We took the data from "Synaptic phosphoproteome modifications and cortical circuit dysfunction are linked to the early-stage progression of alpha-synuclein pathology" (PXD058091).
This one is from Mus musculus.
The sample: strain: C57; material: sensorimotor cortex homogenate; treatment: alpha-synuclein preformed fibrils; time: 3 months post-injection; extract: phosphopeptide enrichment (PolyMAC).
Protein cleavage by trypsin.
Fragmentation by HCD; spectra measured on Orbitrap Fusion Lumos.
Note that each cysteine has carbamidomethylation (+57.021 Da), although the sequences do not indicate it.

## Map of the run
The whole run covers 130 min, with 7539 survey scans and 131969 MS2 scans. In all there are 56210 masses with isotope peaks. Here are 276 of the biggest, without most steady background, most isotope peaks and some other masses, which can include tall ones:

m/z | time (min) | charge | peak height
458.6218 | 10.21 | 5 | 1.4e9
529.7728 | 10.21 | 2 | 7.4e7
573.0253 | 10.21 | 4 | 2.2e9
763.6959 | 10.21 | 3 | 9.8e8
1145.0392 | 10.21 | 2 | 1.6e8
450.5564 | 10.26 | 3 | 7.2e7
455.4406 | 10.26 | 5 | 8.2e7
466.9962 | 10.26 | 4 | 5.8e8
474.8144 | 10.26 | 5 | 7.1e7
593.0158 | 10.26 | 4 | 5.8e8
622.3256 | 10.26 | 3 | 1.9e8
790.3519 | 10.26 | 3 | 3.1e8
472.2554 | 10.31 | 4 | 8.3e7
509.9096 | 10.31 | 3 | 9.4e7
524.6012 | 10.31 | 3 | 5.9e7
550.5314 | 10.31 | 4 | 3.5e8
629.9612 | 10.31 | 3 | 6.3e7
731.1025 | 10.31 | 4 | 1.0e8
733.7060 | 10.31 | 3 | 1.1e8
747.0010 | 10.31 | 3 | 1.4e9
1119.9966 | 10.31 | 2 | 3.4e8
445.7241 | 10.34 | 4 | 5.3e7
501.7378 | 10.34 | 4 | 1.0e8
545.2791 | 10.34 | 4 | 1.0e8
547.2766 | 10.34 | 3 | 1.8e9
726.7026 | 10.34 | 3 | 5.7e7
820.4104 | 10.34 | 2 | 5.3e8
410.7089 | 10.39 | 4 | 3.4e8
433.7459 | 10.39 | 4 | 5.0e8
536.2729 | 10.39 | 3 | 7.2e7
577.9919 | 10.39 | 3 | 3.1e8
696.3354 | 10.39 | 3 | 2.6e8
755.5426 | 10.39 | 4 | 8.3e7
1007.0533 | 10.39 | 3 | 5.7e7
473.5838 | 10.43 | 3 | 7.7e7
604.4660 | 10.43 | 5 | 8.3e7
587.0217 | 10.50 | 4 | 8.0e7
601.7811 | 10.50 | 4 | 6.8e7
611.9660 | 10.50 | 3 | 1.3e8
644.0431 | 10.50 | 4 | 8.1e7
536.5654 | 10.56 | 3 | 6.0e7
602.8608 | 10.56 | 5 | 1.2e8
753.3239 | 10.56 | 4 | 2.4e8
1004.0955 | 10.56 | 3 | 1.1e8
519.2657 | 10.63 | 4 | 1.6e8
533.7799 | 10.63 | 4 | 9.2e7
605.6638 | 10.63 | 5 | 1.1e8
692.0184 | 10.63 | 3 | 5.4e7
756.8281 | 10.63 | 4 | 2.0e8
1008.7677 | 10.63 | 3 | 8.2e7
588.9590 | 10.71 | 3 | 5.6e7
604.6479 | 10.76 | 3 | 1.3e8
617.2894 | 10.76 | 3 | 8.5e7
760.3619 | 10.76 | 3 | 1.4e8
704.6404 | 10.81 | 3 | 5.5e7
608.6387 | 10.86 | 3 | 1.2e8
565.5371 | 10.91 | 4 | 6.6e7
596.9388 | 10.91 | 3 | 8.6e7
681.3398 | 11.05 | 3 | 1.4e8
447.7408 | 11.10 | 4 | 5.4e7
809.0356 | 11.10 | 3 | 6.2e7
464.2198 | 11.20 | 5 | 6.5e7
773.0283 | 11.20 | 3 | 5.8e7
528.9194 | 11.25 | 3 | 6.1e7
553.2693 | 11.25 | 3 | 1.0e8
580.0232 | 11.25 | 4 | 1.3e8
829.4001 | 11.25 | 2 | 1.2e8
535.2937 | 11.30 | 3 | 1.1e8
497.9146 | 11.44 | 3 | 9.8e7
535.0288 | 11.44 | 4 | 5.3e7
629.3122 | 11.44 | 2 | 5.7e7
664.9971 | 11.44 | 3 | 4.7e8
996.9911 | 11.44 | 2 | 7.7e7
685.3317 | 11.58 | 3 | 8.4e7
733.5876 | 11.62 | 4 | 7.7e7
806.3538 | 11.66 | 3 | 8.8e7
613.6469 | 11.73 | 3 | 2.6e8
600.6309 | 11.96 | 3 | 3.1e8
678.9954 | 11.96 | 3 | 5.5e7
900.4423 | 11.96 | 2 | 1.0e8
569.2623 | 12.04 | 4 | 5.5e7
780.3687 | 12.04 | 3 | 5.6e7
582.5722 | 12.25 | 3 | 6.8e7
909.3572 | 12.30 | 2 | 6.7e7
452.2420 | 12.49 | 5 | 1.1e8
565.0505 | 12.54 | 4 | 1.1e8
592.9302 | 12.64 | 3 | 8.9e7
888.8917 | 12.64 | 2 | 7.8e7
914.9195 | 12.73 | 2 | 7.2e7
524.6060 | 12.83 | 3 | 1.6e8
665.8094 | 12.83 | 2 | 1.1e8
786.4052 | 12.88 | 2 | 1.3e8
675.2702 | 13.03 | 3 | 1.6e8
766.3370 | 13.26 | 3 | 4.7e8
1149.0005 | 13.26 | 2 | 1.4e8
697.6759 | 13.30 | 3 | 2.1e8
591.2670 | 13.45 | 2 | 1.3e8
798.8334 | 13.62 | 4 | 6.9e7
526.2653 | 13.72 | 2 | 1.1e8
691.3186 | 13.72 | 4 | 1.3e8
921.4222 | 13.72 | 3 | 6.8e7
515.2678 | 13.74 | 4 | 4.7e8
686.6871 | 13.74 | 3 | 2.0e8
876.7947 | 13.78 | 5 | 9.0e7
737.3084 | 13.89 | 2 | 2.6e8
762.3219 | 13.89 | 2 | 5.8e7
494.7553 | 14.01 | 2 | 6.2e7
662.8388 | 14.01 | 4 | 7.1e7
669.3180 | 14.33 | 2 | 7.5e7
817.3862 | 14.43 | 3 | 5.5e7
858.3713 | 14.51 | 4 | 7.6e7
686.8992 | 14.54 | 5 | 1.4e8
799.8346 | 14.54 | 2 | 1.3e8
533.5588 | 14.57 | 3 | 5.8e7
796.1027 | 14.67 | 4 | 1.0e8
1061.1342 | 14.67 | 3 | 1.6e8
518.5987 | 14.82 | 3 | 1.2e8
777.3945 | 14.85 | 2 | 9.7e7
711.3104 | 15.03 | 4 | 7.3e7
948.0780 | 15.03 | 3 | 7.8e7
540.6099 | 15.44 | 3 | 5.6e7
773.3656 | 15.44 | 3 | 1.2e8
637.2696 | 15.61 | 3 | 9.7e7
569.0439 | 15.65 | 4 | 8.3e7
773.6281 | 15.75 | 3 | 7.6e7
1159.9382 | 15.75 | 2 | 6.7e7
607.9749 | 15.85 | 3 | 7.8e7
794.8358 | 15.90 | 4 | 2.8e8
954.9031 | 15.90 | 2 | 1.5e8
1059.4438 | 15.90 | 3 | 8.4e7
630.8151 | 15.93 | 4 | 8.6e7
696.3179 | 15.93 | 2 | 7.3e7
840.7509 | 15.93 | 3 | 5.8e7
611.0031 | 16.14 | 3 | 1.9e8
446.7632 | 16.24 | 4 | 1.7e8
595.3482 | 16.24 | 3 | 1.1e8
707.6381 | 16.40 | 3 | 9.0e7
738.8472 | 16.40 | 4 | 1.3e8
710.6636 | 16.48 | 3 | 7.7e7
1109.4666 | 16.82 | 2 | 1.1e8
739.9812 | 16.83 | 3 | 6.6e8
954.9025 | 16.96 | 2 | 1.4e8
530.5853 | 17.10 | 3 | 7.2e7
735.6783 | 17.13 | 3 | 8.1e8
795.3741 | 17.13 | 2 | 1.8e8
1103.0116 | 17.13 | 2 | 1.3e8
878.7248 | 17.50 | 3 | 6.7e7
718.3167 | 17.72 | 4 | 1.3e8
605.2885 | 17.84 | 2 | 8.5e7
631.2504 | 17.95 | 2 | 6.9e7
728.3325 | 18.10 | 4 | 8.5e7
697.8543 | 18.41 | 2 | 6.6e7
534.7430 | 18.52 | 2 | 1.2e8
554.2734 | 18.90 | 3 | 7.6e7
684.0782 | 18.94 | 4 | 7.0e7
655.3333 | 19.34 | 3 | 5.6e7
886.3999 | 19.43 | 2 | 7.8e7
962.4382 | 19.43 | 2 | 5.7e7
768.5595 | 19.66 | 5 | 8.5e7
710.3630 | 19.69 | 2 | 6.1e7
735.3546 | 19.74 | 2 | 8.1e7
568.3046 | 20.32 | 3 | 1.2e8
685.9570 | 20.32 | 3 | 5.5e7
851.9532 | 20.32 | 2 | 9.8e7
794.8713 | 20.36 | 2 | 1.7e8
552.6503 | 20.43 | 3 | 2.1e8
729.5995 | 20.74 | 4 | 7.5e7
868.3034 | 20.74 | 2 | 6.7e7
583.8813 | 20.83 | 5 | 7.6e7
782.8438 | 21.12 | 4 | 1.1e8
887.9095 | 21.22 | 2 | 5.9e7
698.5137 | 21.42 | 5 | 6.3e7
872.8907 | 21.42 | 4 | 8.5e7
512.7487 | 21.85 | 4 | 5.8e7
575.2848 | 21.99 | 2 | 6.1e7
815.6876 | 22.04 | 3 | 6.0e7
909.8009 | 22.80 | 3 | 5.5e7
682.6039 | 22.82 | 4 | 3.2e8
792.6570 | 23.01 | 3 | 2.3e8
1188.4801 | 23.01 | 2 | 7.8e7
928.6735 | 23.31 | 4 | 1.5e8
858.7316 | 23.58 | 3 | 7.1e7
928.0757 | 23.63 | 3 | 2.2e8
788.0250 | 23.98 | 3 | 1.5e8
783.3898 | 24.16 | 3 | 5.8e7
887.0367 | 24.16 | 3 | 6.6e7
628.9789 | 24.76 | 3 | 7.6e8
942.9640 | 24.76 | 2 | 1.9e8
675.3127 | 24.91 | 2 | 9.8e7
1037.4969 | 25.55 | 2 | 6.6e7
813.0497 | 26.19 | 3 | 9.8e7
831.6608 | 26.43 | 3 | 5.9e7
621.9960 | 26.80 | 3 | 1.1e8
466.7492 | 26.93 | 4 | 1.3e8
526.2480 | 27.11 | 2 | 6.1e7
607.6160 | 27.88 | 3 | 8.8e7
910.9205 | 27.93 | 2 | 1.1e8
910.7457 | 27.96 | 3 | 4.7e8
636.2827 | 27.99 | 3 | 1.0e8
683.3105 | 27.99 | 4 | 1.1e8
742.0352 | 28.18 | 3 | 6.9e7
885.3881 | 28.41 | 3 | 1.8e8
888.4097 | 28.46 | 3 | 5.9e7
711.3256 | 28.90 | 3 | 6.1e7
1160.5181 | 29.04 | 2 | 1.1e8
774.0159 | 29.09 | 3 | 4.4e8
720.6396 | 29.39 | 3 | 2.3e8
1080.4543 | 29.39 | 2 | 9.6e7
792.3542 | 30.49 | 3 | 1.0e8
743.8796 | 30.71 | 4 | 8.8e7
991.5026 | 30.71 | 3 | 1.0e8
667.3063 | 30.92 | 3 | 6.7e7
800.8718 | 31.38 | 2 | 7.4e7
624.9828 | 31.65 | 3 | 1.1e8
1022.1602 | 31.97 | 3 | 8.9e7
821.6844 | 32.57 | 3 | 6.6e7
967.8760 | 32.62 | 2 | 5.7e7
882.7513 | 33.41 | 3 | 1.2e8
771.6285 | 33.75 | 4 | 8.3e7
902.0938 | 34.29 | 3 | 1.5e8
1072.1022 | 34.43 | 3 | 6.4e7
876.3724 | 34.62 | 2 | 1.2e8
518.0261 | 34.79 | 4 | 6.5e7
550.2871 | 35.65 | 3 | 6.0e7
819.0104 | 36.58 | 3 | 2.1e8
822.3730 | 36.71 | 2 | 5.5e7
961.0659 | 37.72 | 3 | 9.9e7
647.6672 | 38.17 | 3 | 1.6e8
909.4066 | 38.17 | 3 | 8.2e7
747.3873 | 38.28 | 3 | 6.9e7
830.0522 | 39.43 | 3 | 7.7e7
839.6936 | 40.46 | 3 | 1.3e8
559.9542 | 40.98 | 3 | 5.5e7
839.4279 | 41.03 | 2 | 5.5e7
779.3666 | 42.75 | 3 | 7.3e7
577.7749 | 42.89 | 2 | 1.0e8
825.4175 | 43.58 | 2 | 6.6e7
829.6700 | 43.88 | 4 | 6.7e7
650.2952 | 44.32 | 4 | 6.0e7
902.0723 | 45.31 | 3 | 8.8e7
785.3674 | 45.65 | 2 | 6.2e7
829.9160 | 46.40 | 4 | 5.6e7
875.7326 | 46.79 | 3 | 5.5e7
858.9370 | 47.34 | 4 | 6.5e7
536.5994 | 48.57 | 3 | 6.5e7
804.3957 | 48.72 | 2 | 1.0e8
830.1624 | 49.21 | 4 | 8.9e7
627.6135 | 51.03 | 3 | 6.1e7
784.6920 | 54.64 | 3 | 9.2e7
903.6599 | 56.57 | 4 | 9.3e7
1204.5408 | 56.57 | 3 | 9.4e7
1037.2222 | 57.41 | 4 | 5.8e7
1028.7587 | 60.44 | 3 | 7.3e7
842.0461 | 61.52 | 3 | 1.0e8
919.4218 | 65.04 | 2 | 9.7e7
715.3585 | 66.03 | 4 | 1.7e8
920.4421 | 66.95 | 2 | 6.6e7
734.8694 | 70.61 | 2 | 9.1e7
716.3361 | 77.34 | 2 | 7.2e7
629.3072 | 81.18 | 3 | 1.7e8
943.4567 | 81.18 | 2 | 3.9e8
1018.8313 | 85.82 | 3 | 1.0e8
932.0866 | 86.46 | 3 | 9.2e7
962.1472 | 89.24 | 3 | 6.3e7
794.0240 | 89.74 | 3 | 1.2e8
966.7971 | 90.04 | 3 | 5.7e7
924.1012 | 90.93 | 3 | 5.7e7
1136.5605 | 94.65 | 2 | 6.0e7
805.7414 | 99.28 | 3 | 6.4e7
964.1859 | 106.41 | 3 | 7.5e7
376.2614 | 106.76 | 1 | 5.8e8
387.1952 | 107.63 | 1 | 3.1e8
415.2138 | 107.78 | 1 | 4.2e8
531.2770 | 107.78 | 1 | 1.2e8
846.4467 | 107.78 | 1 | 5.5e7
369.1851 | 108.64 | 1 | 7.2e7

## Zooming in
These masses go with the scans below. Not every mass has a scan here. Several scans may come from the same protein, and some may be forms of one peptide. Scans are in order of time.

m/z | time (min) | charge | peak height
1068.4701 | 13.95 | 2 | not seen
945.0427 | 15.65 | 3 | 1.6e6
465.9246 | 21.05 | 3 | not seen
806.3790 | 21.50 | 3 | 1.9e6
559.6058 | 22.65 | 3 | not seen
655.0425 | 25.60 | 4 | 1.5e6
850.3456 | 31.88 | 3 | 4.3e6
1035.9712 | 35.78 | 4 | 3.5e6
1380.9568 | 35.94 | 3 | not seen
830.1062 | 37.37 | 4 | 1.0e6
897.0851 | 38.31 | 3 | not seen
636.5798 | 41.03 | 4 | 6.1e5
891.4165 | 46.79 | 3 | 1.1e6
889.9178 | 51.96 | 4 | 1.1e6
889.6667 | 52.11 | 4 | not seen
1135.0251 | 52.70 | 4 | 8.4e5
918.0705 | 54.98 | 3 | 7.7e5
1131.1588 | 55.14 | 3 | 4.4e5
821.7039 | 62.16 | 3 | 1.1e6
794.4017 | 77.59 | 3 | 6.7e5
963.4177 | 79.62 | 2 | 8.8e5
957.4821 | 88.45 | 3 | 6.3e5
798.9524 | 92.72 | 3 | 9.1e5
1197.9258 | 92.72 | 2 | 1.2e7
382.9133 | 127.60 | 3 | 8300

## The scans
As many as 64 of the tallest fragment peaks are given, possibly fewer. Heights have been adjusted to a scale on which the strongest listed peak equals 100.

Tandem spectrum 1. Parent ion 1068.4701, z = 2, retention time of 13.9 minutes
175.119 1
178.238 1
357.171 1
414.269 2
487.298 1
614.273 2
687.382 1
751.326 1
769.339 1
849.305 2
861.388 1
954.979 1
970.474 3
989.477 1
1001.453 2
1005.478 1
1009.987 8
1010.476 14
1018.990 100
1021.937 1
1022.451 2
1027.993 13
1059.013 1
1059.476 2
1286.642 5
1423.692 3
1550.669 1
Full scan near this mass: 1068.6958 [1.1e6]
Possible identities:
1) RMS(ph)QEHPSQASEAELAQR at M+1: 90%
Protein: Lysosomal-trafficking regulator (Lyst, P97412)
Annotated peaks:
y1 175.12
b3-H3PO4 357.17
y4 487.30
b5-H3PO4 614.27
y6 687.38
b6-H3PO4 751.33
b6 849.31
prec-H3PO4++ 1018.99
y12 1286.64
y13 1423.69
b14-H3PO4 1550.67

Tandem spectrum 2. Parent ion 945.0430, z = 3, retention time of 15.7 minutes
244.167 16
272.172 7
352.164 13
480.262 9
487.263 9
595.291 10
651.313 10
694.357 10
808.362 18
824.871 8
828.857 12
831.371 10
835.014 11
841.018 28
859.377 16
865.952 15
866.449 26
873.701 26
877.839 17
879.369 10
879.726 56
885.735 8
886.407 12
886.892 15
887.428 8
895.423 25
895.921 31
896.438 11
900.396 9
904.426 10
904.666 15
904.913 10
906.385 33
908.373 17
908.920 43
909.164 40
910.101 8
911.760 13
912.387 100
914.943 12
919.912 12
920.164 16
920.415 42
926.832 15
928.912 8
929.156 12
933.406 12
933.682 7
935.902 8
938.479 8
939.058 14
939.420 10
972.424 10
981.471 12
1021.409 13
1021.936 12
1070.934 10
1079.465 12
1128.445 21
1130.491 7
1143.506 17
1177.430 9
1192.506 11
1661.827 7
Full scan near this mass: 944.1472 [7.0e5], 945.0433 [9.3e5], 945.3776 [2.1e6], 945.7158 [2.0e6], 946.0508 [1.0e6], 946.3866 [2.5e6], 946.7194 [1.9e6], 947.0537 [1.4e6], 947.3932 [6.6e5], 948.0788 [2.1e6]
Possible identities:
1) VDHKDVGTEPRS(ph)DDDS(ph)PGDESYPR: 90%
Protein: Lysosomal-trafficking regulator (Lyst, P97412)
Annotated peaks:
y2 272.17
b3 352.16
b4 480.26
b5 595.29
y5 651.31
b6 694.36
b15-H3PO4++ 824.87
y15-H3PO4++ 877.84
b16-H3PO4++ 908.37
prec-H3PO4+++ 912.39
y8 920.42
y15++ 926.83
b9 981.47
y18-H3PO4++ 1021.41
y19-H3PO4++ 1070.93
y20-H3PO4++ 1128.45
y20++ 1177.43
y21-H3PO4++ 1192.51

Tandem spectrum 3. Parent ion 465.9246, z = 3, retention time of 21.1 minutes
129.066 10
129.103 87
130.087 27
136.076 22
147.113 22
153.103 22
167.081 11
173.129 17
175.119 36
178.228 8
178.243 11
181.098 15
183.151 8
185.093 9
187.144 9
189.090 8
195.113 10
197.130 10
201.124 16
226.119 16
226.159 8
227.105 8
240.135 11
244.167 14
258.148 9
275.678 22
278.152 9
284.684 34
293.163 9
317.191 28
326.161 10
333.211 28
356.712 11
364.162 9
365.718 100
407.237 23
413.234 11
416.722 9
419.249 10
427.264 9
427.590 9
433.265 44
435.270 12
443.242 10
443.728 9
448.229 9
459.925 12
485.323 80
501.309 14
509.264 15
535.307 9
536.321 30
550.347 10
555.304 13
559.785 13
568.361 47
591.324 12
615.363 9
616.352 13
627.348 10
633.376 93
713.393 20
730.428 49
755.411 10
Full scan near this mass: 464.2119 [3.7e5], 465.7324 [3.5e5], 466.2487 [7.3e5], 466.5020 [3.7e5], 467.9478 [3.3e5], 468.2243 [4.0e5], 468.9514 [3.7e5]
Possible identities:
1) LSRKT(ph)PPTLFR: 95%
Protein: Phospholipid-transporting ATPase IB (Atp8a2, P98200)
Annotated peaks:
a2 173.13
y1 175.12
int PP 195.11
b2 201.12
b5-H3PO4++ 284.68
y5++ 317.19
b6-H3PO4++ 333.21
y6-H2O++ 356.71
y6++ 365.72
y7-H3PO4++ 407.24
prec-H3PO4+++ 433.27
y3 435.27
prec-H2O+++ 459.93
b4 485.32
y4 536.32
b5-H3PO4 568.36
y5-H2O 615.36
y5-NH3 616.35
y5 633.38
y6-NH3 713.39
y6 730.43

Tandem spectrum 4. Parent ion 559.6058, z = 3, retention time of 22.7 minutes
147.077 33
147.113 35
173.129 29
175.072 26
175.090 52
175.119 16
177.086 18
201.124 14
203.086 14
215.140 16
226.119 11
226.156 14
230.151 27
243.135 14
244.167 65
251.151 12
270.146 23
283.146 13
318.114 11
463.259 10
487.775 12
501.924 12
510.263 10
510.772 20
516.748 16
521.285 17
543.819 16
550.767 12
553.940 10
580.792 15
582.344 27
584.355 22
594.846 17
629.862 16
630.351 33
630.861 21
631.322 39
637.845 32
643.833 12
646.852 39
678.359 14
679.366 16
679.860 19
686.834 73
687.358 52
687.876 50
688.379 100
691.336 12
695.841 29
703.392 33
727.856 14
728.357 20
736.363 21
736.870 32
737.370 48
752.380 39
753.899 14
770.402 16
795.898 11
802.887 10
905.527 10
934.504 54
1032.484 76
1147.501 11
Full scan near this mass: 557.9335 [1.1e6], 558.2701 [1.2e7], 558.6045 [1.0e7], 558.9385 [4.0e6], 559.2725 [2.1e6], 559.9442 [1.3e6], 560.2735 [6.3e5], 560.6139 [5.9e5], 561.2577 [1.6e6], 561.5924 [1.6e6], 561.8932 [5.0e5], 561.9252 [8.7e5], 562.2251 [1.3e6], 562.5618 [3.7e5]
Possible identities:
1) AMDPRQPAMM(ox)ADVVK at M+1: 85%
2) AMDPRQPAM(ox)MADVVK at M+1: 15%
Protein: Protein diaphanous homolog 3 (Diaph3, Q9Z207)
Annotated peaks, assuming the first:
y1 147.11
y3++ 173.13
a2 175.09
b2 203.09
b3 318.11
y11++ 631.32
y6 678.36
y6 iso1 679.37
y12++ 679.86
y13-H2O++ 728.36
y13++ 737.37
y14++ 802.89

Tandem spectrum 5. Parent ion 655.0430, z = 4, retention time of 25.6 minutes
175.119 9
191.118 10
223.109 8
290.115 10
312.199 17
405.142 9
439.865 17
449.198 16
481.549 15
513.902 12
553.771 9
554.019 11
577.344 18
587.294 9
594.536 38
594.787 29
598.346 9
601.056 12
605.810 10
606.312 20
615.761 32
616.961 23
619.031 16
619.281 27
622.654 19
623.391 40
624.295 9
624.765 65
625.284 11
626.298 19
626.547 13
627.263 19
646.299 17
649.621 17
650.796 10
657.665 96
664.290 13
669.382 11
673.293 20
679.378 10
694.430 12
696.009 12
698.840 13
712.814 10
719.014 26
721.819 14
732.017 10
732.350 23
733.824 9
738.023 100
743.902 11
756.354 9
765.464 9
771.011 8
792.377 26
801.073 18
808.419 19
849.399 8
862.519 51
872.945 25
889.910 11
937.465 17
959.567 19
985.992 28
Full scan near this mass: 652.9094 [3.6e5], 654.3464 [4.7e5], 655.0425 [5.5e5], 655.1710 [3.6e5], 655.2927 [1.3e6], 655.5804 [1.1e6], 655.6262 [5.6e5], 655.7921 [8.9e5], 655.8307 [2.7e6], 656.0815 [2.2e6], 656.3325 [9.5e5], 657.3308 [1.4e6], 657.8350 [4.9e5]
Possible identities:
1) GS(ph)YGSDPEEEEYRQQLAAHSKR: 65%
2) GSYGS(ph)DPEEEEYRQQLAAHSKR: 25%
3) GSY(ph)GSDPEEEEYRQQLAAHSKR: 10%
Protein: Tight junction protein 2 (Tjp2, Q9Z0U1)
Annotated peaks, assuming the first:
y1 175.12
b3-H3PO4 290.12
y5 598.35
y16+++ 657.67
y6 669.38
y11++ 679.38
y17+++ 696.01
y12++ 743.90
y13++ 808.42
y14++ 872.95
y15++ 937.47
y16++ 985.99

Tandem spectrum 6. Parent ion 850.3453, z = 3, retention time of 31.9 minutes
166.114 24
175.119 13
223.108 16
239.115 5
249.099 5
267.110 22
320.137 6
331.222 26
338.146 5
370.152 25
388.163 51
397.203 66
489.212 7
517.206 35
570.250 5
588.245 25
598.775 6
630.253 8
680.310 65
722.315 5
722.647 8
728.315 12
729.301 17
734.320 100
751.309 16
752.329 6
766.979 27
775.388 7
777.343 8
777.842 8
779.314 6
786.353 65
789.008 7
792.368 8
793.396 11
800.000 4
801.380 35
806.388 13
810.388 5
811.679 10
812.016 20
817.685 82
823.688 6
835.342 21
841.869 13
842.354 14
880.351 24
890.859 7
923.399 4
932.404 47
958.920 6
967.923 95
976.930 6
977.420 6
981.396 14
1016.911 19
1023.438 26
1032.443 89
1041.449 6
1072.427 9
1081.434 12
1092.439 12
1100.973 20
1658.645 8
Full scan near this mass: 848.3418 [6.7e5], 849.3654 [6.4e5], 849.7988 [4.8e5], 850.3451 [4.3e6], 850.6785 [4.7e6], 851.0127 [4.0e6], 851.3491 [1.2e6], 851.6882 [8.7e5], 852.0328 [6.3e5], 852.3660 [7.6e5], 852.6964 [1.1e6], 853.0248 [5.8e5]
Possible identities:
1) SYHEAYEPDYGGGYS(ph)PSYDRR: 98%
Protein: Tight junction protein 2 (Tjp2, Q9Z0U1)
Annotated peaks:
y2++ 166.11
y1 175.12
a2 223.11
int HE-CO 239.12
int HE-H2O 249.10
int HE 267.11
int HEA-H2O 320.14
y2 331.22
int HEA 338.15
b3-H2O 370.15
b3 388.16
y6++ 397.20
a4 489.21
b4 517.21
b5 588.25
y11-H3PO4++ 598.78
y12-H3PO4++ 680.31
y12++ 729.30
b6 751.31
y19+++ 766.98
y6-H2O 775.39
y14-H3PO4++ 786.35
y6 793.40
prec-H3PO4+++ 817.69
y14++ 835.34
b7 880.35
y15-H2O++ 890.86
y16-H3PO4++ 932.40
y17-H3PO4++ 967.92
y16++ 981.40
y17++ 1016.91
y18-H3PO4++ 1032.44
y18-H2O++ 1072.43
y18++ 1081.43
b9 1092.44
y19-H3PO4++ 1100.97
b15-H3PO4 1658.65

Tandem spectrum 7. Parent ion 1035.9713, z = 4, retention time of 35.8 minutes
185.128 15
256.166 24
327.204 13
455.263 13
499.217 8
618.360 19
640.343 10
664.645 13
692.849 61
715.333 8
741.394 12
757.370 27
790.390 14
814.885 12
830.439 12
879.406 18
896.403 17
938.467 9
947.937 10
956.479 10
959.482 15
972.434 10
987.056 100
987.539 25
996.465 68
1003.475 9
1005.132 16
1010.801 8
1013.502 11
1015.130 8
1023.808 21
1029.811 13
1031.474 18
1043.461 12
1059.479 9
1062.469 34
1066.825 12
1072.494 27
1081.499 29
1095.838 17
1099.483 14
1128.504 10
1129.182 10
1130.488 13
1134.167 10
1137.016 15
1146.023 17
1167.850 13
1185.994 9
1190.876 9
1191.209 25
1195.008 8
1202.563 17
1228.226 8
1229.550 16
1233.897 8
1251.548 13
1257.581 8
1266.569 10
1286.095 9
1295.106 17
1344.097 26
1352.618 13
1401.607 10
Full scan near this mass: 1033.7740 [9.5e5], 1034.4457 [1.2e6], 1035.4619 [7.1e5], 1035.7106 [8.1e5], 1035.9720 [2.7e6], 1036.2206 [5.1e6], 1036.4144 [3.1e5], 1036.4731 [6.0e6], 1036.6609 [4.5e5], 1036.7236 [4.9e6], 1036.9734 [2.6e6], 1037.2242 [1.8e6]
Possible identities:
1) LAAAQGQTSQGPTQDGGALETS(ph)PHEDEPRGDEPDVASVSR: 90%
2) LAAAQGQTSQGPTQDGGALET(ph)SPHEDEPRGDEPDVASVSR: 10%
Protein: Elongation factor-like GTPase 1 (Efl1, Q8C0D5)
Annotated peaks, assuming the first:
b2 185.13
b3 256.17
b4 327.20
b5 455.26
int PTQDG 499.22
y6 618.36
b7 640.34
y18+++ 664.65
y13++ 692.85
b8 741.39
y14++ 757.37
y15++ 814.89
y8 830.44
y16++ 879.41
y25+++ 896.40
b10-H2O 938.47
y17++ 947.94
b10 956.48
y9 959.48
y18++ 996.47
b11 1013.50
prec-H2O++++ 1031.47
y29+++ 1043.46
y30+++ 1062.47
y20-H3PO4++ 1081.50
y20++ 1130.49
y32+++ 1134.17
y21-H3PO4++ 1146.02
y33+++ 1167.85
y21-H2O++ 1185.99
y21++ 1195.01
y22-H3PO4++ 1202.56
y35+++ 1229.55
y22++ 1251.55
y25-H3PO4++ 1295.11
y25++ 1344.10
y26-H3PO4++ 1352.62
y26++ 1401.61

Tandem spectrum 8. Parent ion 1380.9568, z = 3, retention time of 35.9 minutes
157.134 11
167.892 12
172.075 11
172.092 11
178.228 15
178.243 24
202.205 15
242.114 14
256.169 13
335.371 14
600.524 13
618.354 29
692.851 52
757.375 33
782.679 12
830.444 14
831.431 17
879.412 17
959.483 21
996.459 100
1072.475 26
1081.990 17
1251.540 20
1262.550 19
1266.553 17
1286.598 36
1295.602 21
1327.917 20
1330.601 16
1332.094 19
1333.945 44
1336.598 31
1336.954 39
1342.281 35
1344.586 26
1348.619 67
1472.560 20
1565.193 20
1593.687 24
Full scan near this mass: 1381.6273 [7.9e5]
Possible identities:
1) LAAAQGQTSQGPTQDGGALETS(ph)PHEDEPRGDEPDVASVSR: 35%
2) LAAAQGQTS(ph)QGPTQDGGALETSPHEDEPRGDEPDVASVSR: 10%
Protein: Elongation factor-like GTPase 1 (Efl1, Q8C0D5), if the peptide is right
Annotated peaks, assuming the first:
a2 157.13
b3 256.17
y6 618.35
y13++ 692.85
y14++ 757.38
y8 830.44
y16++ 879.41
y9 959.48
y18++ 996.46
y22++ 1251.54

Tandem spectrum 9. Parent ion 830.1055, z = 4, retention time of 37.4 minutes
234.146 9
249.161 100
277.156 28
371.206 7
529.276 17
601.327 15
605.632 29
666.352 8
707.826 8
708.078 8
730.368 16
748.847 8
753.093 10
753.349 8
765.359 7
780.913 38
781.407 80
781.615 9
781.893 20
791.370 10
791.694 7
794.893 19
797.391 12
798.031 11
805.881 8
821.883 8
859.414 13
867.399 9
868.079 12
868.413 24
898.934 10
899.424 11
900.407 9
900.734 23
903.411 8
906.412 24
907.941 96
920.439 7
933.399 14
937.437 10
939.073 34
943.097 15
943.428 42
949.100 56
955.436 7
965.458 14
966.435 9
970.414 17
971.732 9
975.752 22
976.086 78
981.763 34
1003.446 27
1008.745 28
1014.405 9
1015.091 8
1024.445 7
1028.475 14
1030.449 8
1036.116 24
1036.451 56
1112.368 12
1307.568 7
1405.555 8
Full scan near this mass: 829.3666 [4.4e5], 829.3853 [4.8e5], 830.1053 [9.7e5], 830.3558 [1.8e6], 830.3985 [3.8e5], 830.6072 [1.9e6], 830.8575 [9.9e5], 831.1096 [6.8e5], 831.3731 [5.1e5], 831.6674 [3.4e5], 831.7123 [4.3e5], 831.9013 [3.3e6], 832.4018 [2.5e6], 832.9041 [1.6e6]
Possible identities:
1) LYQDTRGS(ph)YGS(ph)DPEEEEYRQQLAAHSK: 50%
2) LYQDT(ph)RGSYGS(ph)DPEEEEYRQQLAAHSK: 25%
3) LYQDTRGSY(ph)GS(ph)DPEEEEYRQQLAAHSK: 10%
Protein: Tight junction protein 2 (Tjp2, Q9Z0U1), if the peptide is right
Annotated peaks, assuming the first:
y2 234.15
a2 249.16
b2 277.16
y3 371.21
y10++ 601.33
y15+++ 605.63
y12++ 730.37
y13++ 794.89
y14++ 859.41
y15-H2O++ 898.93
y15-NH3++ 899.42
y15++ 907.94
y23+++ 933.40
y16++ 965.46
y24+++ 971.73
y25+++ 1014.41
y18-H3PO4++ 1028.48
b12-H3PO4 1405.56

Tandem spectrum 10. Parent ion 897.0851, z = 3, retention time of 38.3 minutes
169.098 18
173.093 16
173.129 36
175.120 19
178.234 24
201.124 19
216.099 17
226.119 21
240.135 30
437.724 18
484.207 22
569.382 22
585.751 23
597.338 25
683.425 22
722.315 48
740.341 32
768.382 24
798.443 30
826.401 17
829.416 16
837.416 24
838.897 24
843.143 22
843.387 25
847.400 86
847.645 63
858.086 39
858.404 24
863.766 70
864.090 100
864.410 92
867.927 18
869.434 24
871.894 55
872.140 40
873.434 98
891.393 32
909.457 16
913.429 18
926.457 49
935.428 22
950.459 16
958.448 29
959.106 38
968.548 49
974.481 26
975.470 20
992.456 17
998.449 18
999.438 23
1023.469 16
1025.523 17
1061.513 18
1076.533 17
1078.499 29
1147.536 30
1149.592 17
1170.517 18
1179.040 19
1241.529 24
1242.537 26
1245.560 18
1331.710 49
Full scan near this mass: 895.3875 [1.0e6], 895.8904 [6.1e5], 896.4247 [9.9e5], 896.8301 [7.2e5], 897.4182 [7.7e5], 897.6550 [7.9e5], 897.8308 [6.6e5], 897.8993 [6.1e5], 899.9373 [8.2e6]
Possible identities:
1) TQAQHSSPGEM(ox)ASS(ph)PQGLDNPALLR at M+1: 70%
2) TQAQHSSPGEM(ox)AS(ph)SPQGLDNPALLR at M+1: 15%
Protein: Protein DDI1 homolog 2 (Ddi2, A2ADY9)
Annotated peaks, assuming the first:
y1 175.12
y5 569.38
b11++ 585.75
y11++ 597.34
y6 683.43
b7-H2O 722.32
b7 740.34
y7 798.44
prec-H3PO4+++ 864.09
y9 968.55
b10 1023.47
b12 1241.53
b12 iso1 1242.54

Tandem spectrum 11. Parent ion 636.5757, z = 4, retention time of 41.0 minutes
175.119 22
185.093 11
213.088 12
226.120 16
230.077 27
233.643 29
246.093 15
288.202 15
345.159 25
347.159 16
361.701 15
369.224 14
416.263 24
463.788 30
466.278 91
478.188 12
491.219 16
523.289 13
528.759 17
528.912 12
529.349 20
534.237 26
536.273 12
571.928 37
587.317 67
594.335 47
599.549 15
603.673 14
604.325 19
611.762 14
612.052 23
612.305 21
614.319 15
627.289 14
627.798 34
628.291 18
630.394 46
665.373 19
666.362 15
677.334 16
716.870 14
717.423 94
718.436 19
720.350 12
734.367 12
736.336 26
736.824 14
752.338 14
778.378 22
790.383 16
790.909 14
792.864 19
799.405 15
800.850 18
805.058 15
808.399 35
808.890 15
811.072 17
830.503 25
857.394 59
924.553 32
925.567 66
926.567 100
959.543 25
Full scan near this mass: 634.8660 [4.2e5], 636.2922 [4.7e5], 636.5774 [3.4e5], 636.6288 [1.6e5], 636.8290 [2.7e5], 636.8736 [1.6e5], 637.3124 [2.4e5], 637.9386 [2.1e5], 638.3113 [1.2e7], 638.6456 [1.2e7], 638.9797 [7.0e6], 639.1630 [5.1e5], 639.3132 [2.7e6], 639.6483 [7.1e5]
Possible identities:
1) IPNANVS(ph)GSHRGSVQELSTIQIR: 50%
2) IPNANVSGSHRGS(ph)VQELSTIQIR: 25%
3) IPNANVSGS(ph)HRGSVQELSTIQIR: 10%
Protein: A-type voltage-gated potassium channel KCND2 (Kcnd2, Q9Z0V2)
Annotated peaks, assuming the first:
y1 175.12
y2 288.20
y3 416.26
b15+++ 528.91
y4 529.35
b16+++ 571.93
y5 630.39
y6 717.42
y21+++ 778.38
b22+++ 790.38
b15++ 792.86
b16-H3PO4++ 808.40
y7 830.50
b16++ 857.39
y8 959.54

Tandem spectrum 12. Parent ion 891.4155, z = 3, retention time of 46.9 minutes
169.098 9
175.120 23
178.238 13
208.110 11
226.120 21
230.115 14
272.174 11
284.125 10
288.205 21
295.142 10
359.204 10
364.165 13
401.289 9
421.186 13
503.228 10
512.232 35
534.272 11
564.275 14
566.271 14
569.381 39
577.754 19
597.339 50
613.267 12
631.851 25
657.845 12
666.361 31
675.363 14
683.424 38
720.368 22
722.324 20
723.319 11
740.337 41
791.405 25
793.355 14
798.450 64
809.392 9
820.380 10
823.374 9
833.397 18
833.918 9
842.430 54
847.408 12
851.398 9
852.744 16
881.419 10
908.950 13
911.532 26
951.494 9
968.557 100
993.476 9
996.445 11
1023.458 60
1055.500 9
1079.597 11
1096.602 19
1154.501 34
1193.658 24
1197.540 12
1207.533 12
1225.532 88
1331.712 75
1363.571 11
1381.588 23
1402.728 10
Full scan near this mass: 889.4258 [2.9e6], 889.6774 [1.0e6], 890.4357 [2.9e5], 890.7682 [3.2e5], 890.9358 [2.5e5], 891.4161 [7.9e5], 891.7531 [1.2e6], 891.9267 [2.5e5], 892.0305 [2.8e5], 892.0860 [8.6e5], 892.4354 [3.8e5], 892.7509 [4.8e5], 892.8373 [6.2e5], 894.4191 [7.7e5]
Possible identities:
1) TQAQHSSPGEMASS(ph)PQGLDNPALLR: 98%
Protein: Protein DDI1 homolog 2 (Ddi2, A2ADY9)
Annotated peaks:
int PA 169.10
y1 175.12
int PQ 226.12
b2 230.12
b3-NH3 284.13
y2 288.21
y3 401.29
b10-H2O++ 503.23
b10++ 512.23
b5 566.27
y5 569.38
b11++ 577.75
y11++ 597.34
b12++ 613.27
y12-H3PO4++ 631.85
y13-H3PO4++ 675.36
y6 683.42
b7-H2O 722.32
b7 740.34
y7 798.45
y8 911.53
y9 968.56
b10 1023.46
y10-NH3 1079.60
b11 1154.50
y11 1193.66
a12 1197.54
b12-H2O 1207.53
b12 1225.53
b14-H3PO4 1381.59

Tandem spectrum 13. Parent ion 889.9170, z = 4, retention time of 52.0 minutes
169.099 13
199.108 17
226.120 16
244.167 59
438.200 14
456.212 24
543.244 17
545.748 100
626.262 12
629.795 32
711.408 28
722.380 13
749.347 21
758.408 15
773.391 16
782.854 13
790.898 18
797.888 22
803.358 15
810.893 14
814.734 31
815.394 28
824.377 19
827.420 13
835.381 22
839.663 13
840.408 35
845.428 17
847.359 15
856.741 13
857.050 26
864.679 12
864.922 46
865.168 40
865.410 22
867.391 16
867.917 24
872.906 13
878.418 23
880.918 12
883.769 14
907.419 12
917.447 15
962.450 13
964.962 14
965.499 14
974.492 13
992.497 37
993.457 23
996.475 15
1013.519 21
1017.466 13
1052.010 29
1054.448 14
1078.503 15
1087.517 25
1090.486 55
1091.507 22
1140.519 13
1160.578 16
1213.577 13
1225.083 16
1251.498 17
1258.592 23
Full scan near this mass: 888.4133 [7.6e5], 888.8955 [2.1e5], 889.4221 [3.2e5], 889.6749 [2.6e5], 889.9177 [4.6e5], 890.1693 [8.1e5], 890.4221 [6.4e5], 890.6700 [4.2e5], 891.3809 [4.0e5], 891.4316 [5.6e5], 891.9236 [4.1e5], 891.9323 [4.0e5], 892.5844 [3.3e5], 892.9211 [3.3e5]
Possible identities:
1) ADPTASCTSYQSLASSGSKPLTSPAPDS(ph)PEQIPK at M+1: 90%
Protein: Rho family-interacting cell polarization regulator 1 (Ripor1, Q68FE6)
Annotated peaks:
int PA 169.10
int PT 199.11
y2 244.17
b5-H2O 438.20
b5 456.21
b6 543.24
y9++ 545.75
y11++ 629.80
y6 711.41
prec-H3PO4++++ 865.17
y7 878.42
y18++ 964.96
y9-H3PO4 992.50
y20++ 1052.01
y21++ 1087.52
y9 1090.49
y31+++ 1091.51
b23-H2O++ 1140.52
b25-NH3++ 1225.08
b12-H2O 1251.50
y11 1258.59

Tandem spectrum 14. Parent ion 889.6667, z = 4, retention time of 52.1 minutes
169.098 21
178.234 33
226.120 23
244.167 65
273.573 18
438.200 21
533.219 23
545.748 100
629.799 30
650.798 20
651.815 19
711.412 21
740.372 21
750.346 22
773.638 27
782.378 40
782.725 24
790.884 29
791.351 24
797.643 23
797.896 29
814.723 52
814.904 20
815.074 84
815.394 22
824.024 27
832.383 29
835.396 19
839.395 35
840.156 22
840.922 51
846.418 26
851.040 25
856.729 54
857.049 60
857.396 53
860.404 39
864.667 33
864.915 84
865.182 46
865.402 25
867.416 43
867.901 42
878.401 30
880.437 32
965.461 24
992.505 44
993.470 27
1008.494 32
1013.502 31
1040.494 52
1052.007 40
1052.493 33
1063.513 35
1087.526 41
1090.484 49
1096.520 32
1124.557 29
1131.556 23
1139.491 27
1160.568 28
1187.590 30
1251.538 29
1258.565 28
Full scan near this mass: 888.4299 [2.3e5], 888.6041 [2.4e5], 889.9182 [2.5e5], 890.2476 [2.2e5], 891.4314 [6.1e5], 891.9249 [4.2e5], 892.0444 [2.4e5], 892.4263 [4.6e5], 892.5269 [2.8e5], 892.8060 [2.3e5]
Possible identities:
1) ADPTASCTSYQSLASSGSKPLTSPAPDS(ph)PEQIPK: 90%
Protein: Rho family-interacting cell polarization regulator 1 (Ripor1, Q68FE6)
Annotated peaks:
y2 244.17
b5-H2O 438.20
y9++ 545.75
y11++ 629.80
y6 711.41
y7-H2O 860.40
prec-H3PO4++++ 865.18
y7 878.40
y9-H3PO4 992.51
y19++ 1008.49
y20++ 1052.01
y21++ 1087.53
y9 1090.48
y23++ 1187.59
y11 1258.57

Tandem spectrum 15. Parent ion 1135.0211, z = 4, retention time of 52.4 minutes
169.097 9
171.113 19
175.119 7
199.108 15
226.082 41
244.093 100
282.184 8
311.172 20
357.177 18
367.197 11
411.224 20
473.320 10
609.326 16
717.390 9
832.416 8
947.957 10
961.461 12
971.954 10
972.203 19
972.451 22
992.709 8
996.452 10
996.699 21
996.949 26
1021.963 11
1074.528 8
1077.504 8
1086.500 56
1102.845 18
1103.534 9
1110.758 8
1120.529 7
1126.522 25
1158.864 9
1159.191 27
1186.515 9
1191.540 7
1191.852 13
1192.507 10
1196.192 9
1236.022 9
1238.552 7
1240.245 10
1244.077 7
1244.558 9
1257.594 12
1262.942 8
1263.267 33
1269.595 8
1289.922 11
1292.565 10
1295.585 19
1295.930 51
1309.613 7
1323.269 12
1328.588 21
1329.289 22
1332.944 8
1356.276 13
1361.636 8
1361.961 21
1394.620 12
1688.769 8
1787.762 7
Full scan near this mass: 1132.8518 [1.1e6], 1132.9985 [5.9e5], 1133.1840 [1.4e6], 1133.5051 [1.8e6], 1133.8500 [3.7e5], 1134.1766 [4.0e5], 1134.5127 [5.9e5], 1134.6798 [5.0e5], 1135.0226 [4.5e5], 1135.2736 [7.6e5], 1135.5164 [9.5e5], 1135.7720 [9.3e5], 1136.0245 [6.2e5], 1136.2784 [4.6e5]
Possible identities:
1) ENIPT(ph)PALEPQTTVIHNPDGNKES(ph)TESSNTTIEDEDVKAR: 10%
2) ENIPT(ph)PALEPQTTVIHNPDGNKESTES(ph)SNTTIEDEDVKAR: 10%
3) ENIPT(ph)PALEPQTTVIHNPDGNKESTESS(ph)NTTIEDEDVKAR: 5%
4) ENIPT(ph)PALEPQTTVIHNPDGNKESTESSNTT(ph)IEDEDVKAR: 5%
Protein: Isoform 4 of Calcium/calmodulin-dependent protein kinase type II subunit delta (Camk2d, Q6PHZ2-5), if the peptide is right
Annotated peaks, assuming the first:
y1 175.12
b2-H2O 226.08
b2 244.09
int PAL 282.18
b3 357.18
int PALE 411.22
y4 473.32
y6 717.39
y7 832.42
y8 961.46
y18-H3PO4++ 996.95
y21-H2O++ 1186.52
y23-H2O++ 1292.57

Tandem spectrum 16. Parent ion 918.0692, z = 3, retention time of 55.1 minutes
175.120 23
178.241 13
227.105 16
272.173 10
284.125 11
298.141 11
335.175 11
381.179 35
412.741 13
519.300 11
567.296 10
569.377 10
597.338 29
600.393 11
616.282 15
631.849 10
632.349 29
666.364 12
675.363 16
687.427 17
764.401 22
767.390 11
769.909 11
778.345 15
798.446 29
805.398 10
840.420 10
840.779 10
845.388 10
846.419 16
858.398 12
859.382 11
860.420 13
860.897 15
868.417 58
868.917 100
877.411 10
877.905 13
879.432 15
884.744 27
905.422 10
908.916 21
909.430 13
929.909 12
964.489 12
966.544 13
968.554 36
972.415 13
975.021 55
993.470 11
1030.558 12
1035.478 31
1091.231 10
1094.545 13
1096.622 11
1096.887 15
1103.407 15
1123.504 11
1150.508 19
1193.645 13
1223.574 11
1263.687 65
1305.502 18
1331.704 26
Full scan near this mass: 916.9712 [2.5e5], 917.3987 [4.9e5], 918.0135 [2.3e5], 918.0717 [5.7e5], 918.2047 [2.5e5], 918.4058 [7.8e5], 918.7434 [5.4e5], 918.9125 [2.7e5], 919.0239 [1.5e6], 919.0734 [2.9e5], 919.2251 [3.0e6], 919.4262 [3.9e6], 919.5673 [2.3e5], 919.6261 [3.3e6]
Possible identities:
1) TQAQHSS(ph)PGEMASS(ph)PQGLDNPALLR: 40%
2) T(ph)QAQHSSPGEMASS(ph)PQGLDNPALLR: 30%
3) TQAQHS(ph)SPGEMASS(ph)PQGLDNPALLR: 15%
Protein: Protein DDI1 homolog 2 (Ddi2, A2ADY9)
Annotated peaks, assuming the first:
y1 175.12
b3-NH3 284.13
y5 569.38
y11++ 597.34
y12-H3PO4++ 631.85
y13-H3PO4++ 675.36
y7 798.45
y17-H2O++ 909.43
y9 968.55
y10 1096.62
b10 1103.41
y11 1193.65
b12 1305.50

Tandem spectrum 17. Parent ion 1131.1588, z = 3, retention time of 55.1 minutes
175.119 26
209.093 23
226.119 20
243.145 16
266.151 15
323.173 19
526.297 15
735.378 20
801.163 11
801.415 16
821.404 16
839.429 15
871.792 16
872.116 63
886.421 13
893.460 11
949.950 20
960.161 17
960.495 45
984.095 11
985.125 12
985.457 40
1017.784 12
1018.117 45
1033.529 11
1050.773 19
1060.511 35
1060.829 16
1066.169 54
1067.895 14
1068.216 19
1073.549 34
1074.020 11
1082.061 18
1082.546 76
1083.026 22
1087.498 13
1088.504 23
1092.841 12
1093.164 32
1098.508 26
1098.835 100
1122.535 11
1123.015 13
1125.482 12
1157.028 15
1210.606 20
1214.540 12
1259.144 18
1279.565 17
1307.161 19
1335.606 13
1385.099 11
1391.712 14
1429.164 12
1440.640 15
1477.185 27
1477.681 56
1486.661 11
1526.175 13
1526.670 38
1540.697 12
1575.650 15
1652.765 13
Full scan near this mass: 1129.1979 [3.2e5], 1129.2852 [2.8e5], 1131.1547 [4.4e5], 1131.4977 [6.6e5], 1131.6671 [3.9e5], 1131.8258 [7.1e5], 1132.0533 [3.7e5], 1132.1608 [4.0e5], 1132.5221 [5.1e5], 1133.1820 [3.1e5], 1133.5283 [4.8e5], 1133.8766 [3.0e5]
Possible identities:
1) NKPSVLEDS(ph)S(ph)FEGAEGDRPEVTESINPGDR: 45%
2) NKPS(ph)VLEDSS(ph)FEGAEGDRPEVTESINPGDR: 10%
3) NKPS(ph)VLEDS(ph)SFEGAEGDRPEVTESINPGDR: 5%
Protein: Lysosomal-trafficking regulator (Lyst, P97412), if the peptide is right
Annotated peaks, assuming the first:
y1 175.12
b2-NH3 226.12
b2 243.15
b3-NH3 323.17
b5 526.30
y13++ 735.38
y15++ 821.40
y18++ 949.95
prec-H3PO4+++ 1098.51
prec-NH3+++ 1125.48
y28-H3PO4++ 1526.18
y28-H3PO4++ iso1 1526.67

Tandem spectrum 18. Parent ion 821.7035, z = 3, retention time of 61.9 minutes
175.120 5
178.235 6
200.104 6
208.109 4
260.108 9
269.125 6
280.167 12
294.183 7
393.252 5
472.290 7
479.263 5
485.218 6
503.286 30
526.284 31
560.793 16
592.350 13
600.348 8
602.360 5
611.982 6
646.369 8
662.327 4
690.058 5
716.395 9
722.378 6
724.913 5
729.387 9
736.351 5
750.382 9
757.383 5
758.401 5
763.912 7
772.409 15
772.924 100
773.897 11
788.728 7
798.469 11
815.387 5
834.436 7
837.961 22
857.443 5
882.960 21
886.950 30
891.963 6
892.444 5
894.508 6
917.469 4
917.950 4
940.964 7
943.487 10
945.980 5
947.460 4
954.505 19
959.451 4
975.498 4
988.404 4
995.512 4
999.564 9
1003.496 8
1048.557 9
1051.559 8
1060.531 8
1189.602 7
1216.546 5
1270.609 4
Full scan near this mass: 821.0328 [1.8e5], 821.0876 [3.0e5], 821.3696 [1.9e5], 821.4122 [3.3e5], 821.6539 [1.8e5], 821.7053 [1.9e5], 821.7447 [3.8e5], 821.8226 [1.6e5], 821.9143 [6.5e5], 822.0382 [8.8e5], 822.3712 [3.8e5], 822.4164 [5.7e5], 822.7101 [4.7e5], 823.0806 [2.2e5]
Possible identities:
1) VCVGS(ph)PPGPGLGSS(ph)PPGAEGAPSLR: 90%
2) VCVGS(ph)PPGPGLGS(ph)SPPGAEGAPSLR: 5%
Protein: Serine/threonine-protein kinase ULK2 (Ulk2, Q9QY01)
Annotated peaks, assuming the first:
y1 175.12
b2 260.11
y4 472.29
int PGPGLG 479.26
b5-H3PO4 485.22
y11++ 526.28
y12-H3PO4++ 560.79
y6 600.35
y7 729.39
b8-H3PO4 736.35
y17++ 815.39
y9 857.44
y20-H3PO4++ 891.96
y10 954.51
b10 988.40
y11 1051.56
b12-H3PO4 1060.53

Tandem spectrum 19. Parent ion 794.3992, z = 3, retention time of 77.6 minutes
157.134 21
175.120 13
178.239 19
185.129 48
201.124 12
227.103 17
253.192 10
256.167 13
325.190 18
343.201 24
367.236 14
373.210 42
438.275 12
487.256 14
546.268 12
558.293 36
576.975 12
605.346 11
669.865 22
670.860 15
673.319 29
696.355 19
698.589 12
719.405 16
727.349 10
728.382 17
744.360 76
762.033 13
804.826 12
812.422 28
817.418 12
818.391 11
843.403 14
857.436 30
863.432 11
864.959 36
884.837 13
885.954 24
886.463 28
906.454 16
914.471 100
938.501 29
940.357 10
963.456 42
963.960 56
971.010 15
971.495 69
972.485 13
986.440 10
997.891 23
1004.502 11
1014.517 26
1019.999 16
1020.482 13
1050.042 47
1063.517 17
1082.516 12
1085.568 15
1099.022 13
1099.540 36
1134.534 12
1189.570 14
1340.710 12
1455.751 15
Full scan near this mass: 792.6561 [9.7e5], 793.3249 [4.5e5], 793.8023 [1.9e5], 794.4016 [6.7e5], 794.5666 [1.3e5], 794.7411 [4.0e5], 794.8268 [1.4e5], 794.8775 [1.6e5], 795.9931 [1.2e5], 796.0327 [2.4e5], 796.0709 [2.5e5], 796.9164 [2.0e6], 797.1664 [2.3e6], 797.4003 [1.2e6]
Possible identities:
1) LAASLGFS(ph)VDKLQNIADANPEK: 99%
Protein: Lysosomal-trafficking regulator (Lyst, P97412)
Annotated peaks:
a2 157.13
b2 185.13
int SL 201.12
int PE 227.10
b3 256.17
b4-H2O 325.19
b4 343.20
y3 373.21
b5-H2O 438.28
y4 487.26
y5 558.29
y12++ 670.86
y6 673.32
y13++ 728.38
y7 744.36
y15-H3PO4++ 812.42
y8 857.44
y16-H3PO4++ 885.95
y16-H3PO4++ iso1 886.46
y17-H3PO4++ 914.47
y17++ 963.46
y17++ iso1 963.96
y18-H3PO4++ 971.01
y9 971.50
y19-H3PO4++ 1014.52
y18++ 1020.00
y20-H3PO4++ 1050.04
y19++ 1063.52
y10-NH3 1082.52
y21-H3PO4++ 1085.57
y20++ 1099.02
y10 1099.54
y21++ 1134.53
y12 1340.71
y13 1455.75

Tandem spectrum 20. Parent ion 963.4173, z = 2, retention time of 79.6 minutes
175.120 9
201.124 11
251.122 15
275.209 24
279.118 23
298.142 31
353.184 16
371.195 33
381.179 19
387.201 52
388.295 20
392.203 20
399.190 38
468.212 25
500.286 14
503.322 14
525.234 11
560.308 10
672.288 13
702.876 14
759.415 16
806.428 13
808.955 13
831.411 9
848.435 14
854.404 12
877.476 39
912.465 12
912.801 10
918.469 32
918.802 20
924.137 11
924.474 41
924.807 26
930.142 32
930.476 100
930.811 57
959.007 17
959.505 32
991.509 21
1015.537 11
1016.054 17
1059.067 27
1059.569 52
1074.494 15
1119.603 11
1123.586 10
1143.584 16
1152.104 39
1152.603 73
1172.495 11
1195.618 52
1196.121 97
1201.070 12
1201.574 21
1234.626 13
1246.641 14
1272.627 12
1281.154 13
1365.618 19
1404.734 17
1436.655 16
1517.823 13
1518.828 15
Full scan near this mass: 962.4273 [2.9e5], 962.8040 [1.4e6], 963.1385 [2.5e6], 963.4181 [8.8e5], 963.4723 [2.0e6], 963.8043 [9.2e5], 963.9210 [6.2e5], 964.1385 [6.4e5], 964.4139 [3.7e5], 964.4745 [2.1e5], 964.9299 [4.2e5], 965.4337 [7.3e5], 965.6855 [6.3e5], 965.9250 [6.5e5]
Possible identities:
1) MFLAYQDQS(ph)FDIPDR: 90%
Protein: Lysosomal-trafficking regulator (Lyst, P97412)
Annotated peaks:
y1 175.12
a2 251.12
b2 279.12
y3 387.20
b3 392.20
y4 500.29
y7-H3PO4 831.41
y9-H3PO4 1074.49
y11-H3PO4 1365.62
y12-H3PO4 1436.66

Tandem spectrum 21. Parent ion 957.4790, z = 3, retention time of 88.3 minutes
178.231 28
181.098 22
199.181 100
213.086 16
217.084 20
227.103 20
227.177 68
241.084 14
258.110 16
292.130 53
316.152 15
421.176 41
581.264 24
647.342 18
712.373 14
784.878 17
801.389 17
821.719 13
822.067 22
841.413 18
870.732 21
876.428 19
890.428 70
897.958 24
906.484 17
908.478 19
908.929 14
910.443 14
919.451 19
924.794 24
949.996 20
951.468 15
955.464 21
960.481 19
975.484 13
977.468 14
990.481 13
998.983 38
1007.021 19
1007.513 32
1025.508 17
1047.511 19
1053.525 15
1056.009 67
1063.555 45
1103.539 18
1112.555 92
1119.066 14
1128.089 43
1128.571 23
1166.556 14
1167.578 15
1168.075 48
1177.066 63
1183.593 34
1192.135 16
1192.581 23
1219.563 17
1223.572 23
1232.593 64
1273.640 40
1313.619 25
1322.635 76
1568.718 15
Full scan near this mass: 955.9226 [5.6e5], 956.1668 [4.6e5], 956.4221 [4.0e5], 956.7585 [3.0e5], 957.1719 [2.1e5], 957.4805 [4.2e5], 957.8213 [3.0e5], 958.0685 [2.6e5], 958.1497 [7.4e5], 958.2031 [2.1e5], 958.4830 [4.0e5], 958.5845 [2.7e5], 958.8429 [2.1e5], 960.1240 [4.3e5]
Possible identities:
1) IIYQELNSDIIDILRT(ph)PENTSQSK: 50%
2) IIYQELNSDIIDILRTPENTSQS(ph)K: 20%
3) IIYQELNSDIIDILRTPENTS(ph)QSK: 10%
Protein: Lysosomal-trafficking regulator (Lyst, P97412)
Annotated peaks, assuming the first:
a2 199.18
int PE 227.10
b2 227.18
int QE 258.11
int YQ 292.13
int SDI 316.15
int YQE 421.18
b5 647.34
y13++ 784.88
y14++ 841.41
y8 890.43
y15++ 897.96
y16-H3PO4++ 906.48
y17-H3PO4++ 950.00
prec-H2O+++ 951.47
y16++ 955.46
y17-NH3++ 990.48
y17++ 998.98
y18-H3PO4++ 1007.02
y18-H3PO4++ iso1 1007.51
y18-NH3++ 1047.51
y18++ 1056.01
y19-H3PO4++ 1063.56
y19-H2O++ 1103.54
y19++ 1112.56
y20-H3PO4++ 1128.09
y20-H2O++ 1168.08
y20++ 1177.07
y21-NH3++ 1232.59
y22-H3PO4++ 1273.64
y22-H2O++ 1313.62
y22++ 1322.64
y13 1568.72

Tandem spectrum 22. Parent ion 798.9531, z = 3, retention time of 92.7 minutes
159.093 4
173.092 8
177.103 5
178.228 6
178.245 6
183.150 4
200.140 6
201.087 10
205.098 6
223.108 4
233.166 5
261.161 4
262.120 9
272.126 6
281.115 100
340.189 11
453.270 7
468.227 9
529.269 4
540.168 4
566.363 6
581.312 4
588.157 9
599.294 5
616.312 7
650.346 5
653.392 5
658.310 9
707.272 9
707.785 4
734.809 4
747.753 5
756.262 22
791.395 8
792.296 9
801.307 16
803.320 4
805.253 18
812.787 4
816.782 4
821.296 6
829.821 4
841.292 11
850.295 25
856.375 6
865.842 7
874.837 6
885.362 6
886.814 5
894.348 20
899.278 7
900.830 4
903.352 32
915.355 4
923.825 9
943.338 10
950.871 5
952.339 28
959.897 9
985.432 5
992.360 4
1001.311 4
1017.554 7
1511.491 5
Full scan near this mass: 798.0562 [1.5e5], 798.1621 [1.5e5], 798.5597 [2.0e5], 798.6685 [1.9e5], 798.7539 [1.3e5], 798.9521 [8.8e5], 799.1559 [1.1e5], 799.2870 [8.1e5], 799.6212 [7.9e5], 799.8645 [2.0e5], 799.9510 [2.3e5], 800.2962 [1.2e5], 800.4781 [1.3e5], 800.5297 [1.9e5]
Possible identities:
1) AEAKEES(ph)EES(ph)DEDMGFGLFD: 99%
Protein: Large ribosomal subunit protein uL10 (Rplp0, P14869)
Annotated peaks:
a2 173.09
int GF-CO 177.10
int AK 200.14
b2 201.09
int GF 205.10
int LF-CO 233.17
int LF 261.16
int GFG 262.12
b3 272.13
y2 281.12
b5 529.27
b6 658.31
b13-H3PO4++ 756.26
b13++ 805.25
b15-H3PO4++ 850.30
b8-H3PO4 856.38
b15++ 899.28
b16-H3PO4++ 923.83
b17-H3PO4++ 952.34
b9-H3PO4 985.43
b17++ 1001.31
b13-H3PO4 1511.49

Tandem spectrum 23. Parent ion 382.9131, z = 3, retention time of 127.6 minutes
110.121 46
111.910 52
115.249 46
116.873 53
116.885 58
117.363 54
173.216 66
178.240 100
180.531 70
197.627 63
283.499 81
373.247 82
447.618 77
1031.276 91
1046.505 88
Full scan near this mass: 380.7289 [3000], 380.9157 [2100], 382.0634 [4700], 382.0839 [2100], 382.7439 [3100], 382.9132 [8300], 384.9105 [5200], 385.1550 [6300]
Possible identities: no confident match

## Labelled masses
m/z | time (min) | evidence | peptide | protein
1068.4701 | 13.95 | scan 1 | RMS(ph)QEHPSQASEAELAQR at M+1 | Lyst
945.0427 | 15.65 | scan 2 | VDHKDVGTEPRS(ph)DDDS(ph)PGDESYPR | Lyst
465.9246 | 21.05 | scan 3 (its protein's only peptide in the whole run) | LSRKT(ph)PPTLFR | Atp8a2 (rests on one peptide)
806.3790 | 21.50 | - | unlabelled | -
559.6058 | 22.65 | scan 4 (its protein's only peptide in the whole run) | AMDPRQPAMM(ox)ADVVK at M+1 (site uncertain) | Diaph3 (rests on one peptide)
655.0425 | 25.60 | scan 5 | GS(ph)YGSDPEEEEYRQQLAAHSKR (site uncertain) | Tjp2
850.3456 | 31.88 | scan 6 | SYHEAYEPDYGGGYS(ph)PSYDRR | Tjp2
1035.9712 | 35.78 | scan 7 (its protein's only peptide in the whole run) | LAAAQGQTSQGPTQDGGALETS(ph)PHEDEPRGDEPDVASVSR (site uncertain) | Efl1 (rests on one peptide)
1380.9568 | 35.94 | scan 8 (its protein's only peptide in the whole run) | LAAAQGQTSQGPTQDGGALETS(ph)PHEDEPRGDEPDVASVSR (only a guess) | Efl1, if the peptide is right (rests on one peptide)
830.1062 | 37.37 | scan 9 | LYQDTRGS(ph)YGS(ph)DPEEEEYRQQLAAHSK (only a guess) | Tjp2, if the peptide is right
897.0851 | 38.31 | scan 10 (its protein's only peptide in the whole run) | TQAQHSSPGEM(ox)ASS(ph)PQGLDNPALLR at M+1 (site uncertain) | Ddi2 (rests on one peptide)
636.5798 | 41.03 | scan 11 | IPNANVS(ph)GSHRGSVQELSTIQIR (site uncertain) | Kcnd2
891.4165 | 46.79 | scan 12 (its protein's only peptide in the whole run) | TQAQHSSPGEMASS(ph)PQGLDNPALLR | Ddi2 (rests on one peptide)
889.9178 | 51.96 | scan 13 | ADPTASCTSYQSLASSGSKPLTSPAPDS(ph)PEQIPK at M+1 | Ripor1
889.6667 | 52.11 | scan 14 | ADPTASCTSYQSLASSGSKPLTSPAPDS(ph)PEQIPK | Ripor1
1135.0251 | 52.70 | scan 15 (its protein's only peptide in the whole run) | ENIPT(ph)PALEPQTTVIHNPDGNKES(ph)TESSNTTIEDEDVKAR (only a guess) | Camk2d, if the peptide is right (rests on one peptide)
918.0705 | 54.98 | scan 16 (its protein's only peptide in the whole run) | TQAQHSS(ph)PGEMASS(ph)PQGLDNPALLR (site uncertain) | Ddi2 (rests on one peptide)
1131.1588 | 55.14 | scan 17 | NKPSVLEDS(ph)S(ph)FEGAEGDRPEVTESINPGDR (only a guess) | Lyst, if the peptide is right
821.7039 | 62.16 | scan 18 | VCVGS(ph)PPGPGLGSS(ph)PPGAEGAPSLR (site uncertain) | Ulk2
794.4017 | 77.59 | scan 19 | LAASLGFS(ph)VDKLQNIADANPEK | Lyst
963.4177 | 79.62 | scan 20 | MFLAYQDQS(ph)FDIPDR | Lyst
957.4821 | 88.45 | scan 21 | IIYQELNSDIIDILRT(ph)PENTSQSK (site uncertain) | Lyst
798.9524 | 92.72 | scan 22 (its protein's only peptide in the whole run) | AEAKEES(ph)EES(ph)DEDMGFGLFD | Rplp0 (rests on one peptide)
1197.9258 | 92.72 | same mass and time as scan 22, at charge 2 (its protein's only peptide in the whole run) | AEAKEES(ph)EES(ph)DEDMGFGLFD | Rplp0 (rests on one peptide)
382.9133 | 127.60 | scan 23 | unlabelled | -

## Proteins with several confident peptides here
- Scans 1, 2, 19, 20 and 21: 5 peptides of Lysosomal-trafficking regulator (Lyst, P97412). These scans cover residues 2115-2136, 2192-2215, 2612-2629, 2641-2664 and 3243-3257 of its 3788 residues. Scan 17 may belong here too.
- Scans 5 and 6: 2 peptides of Tight junction protein 2 (Tjp2, Q9Z0U1). These scans cover residues 225-245 and 1132-1153 of its 1167 residues. Scan 9 may belong here too.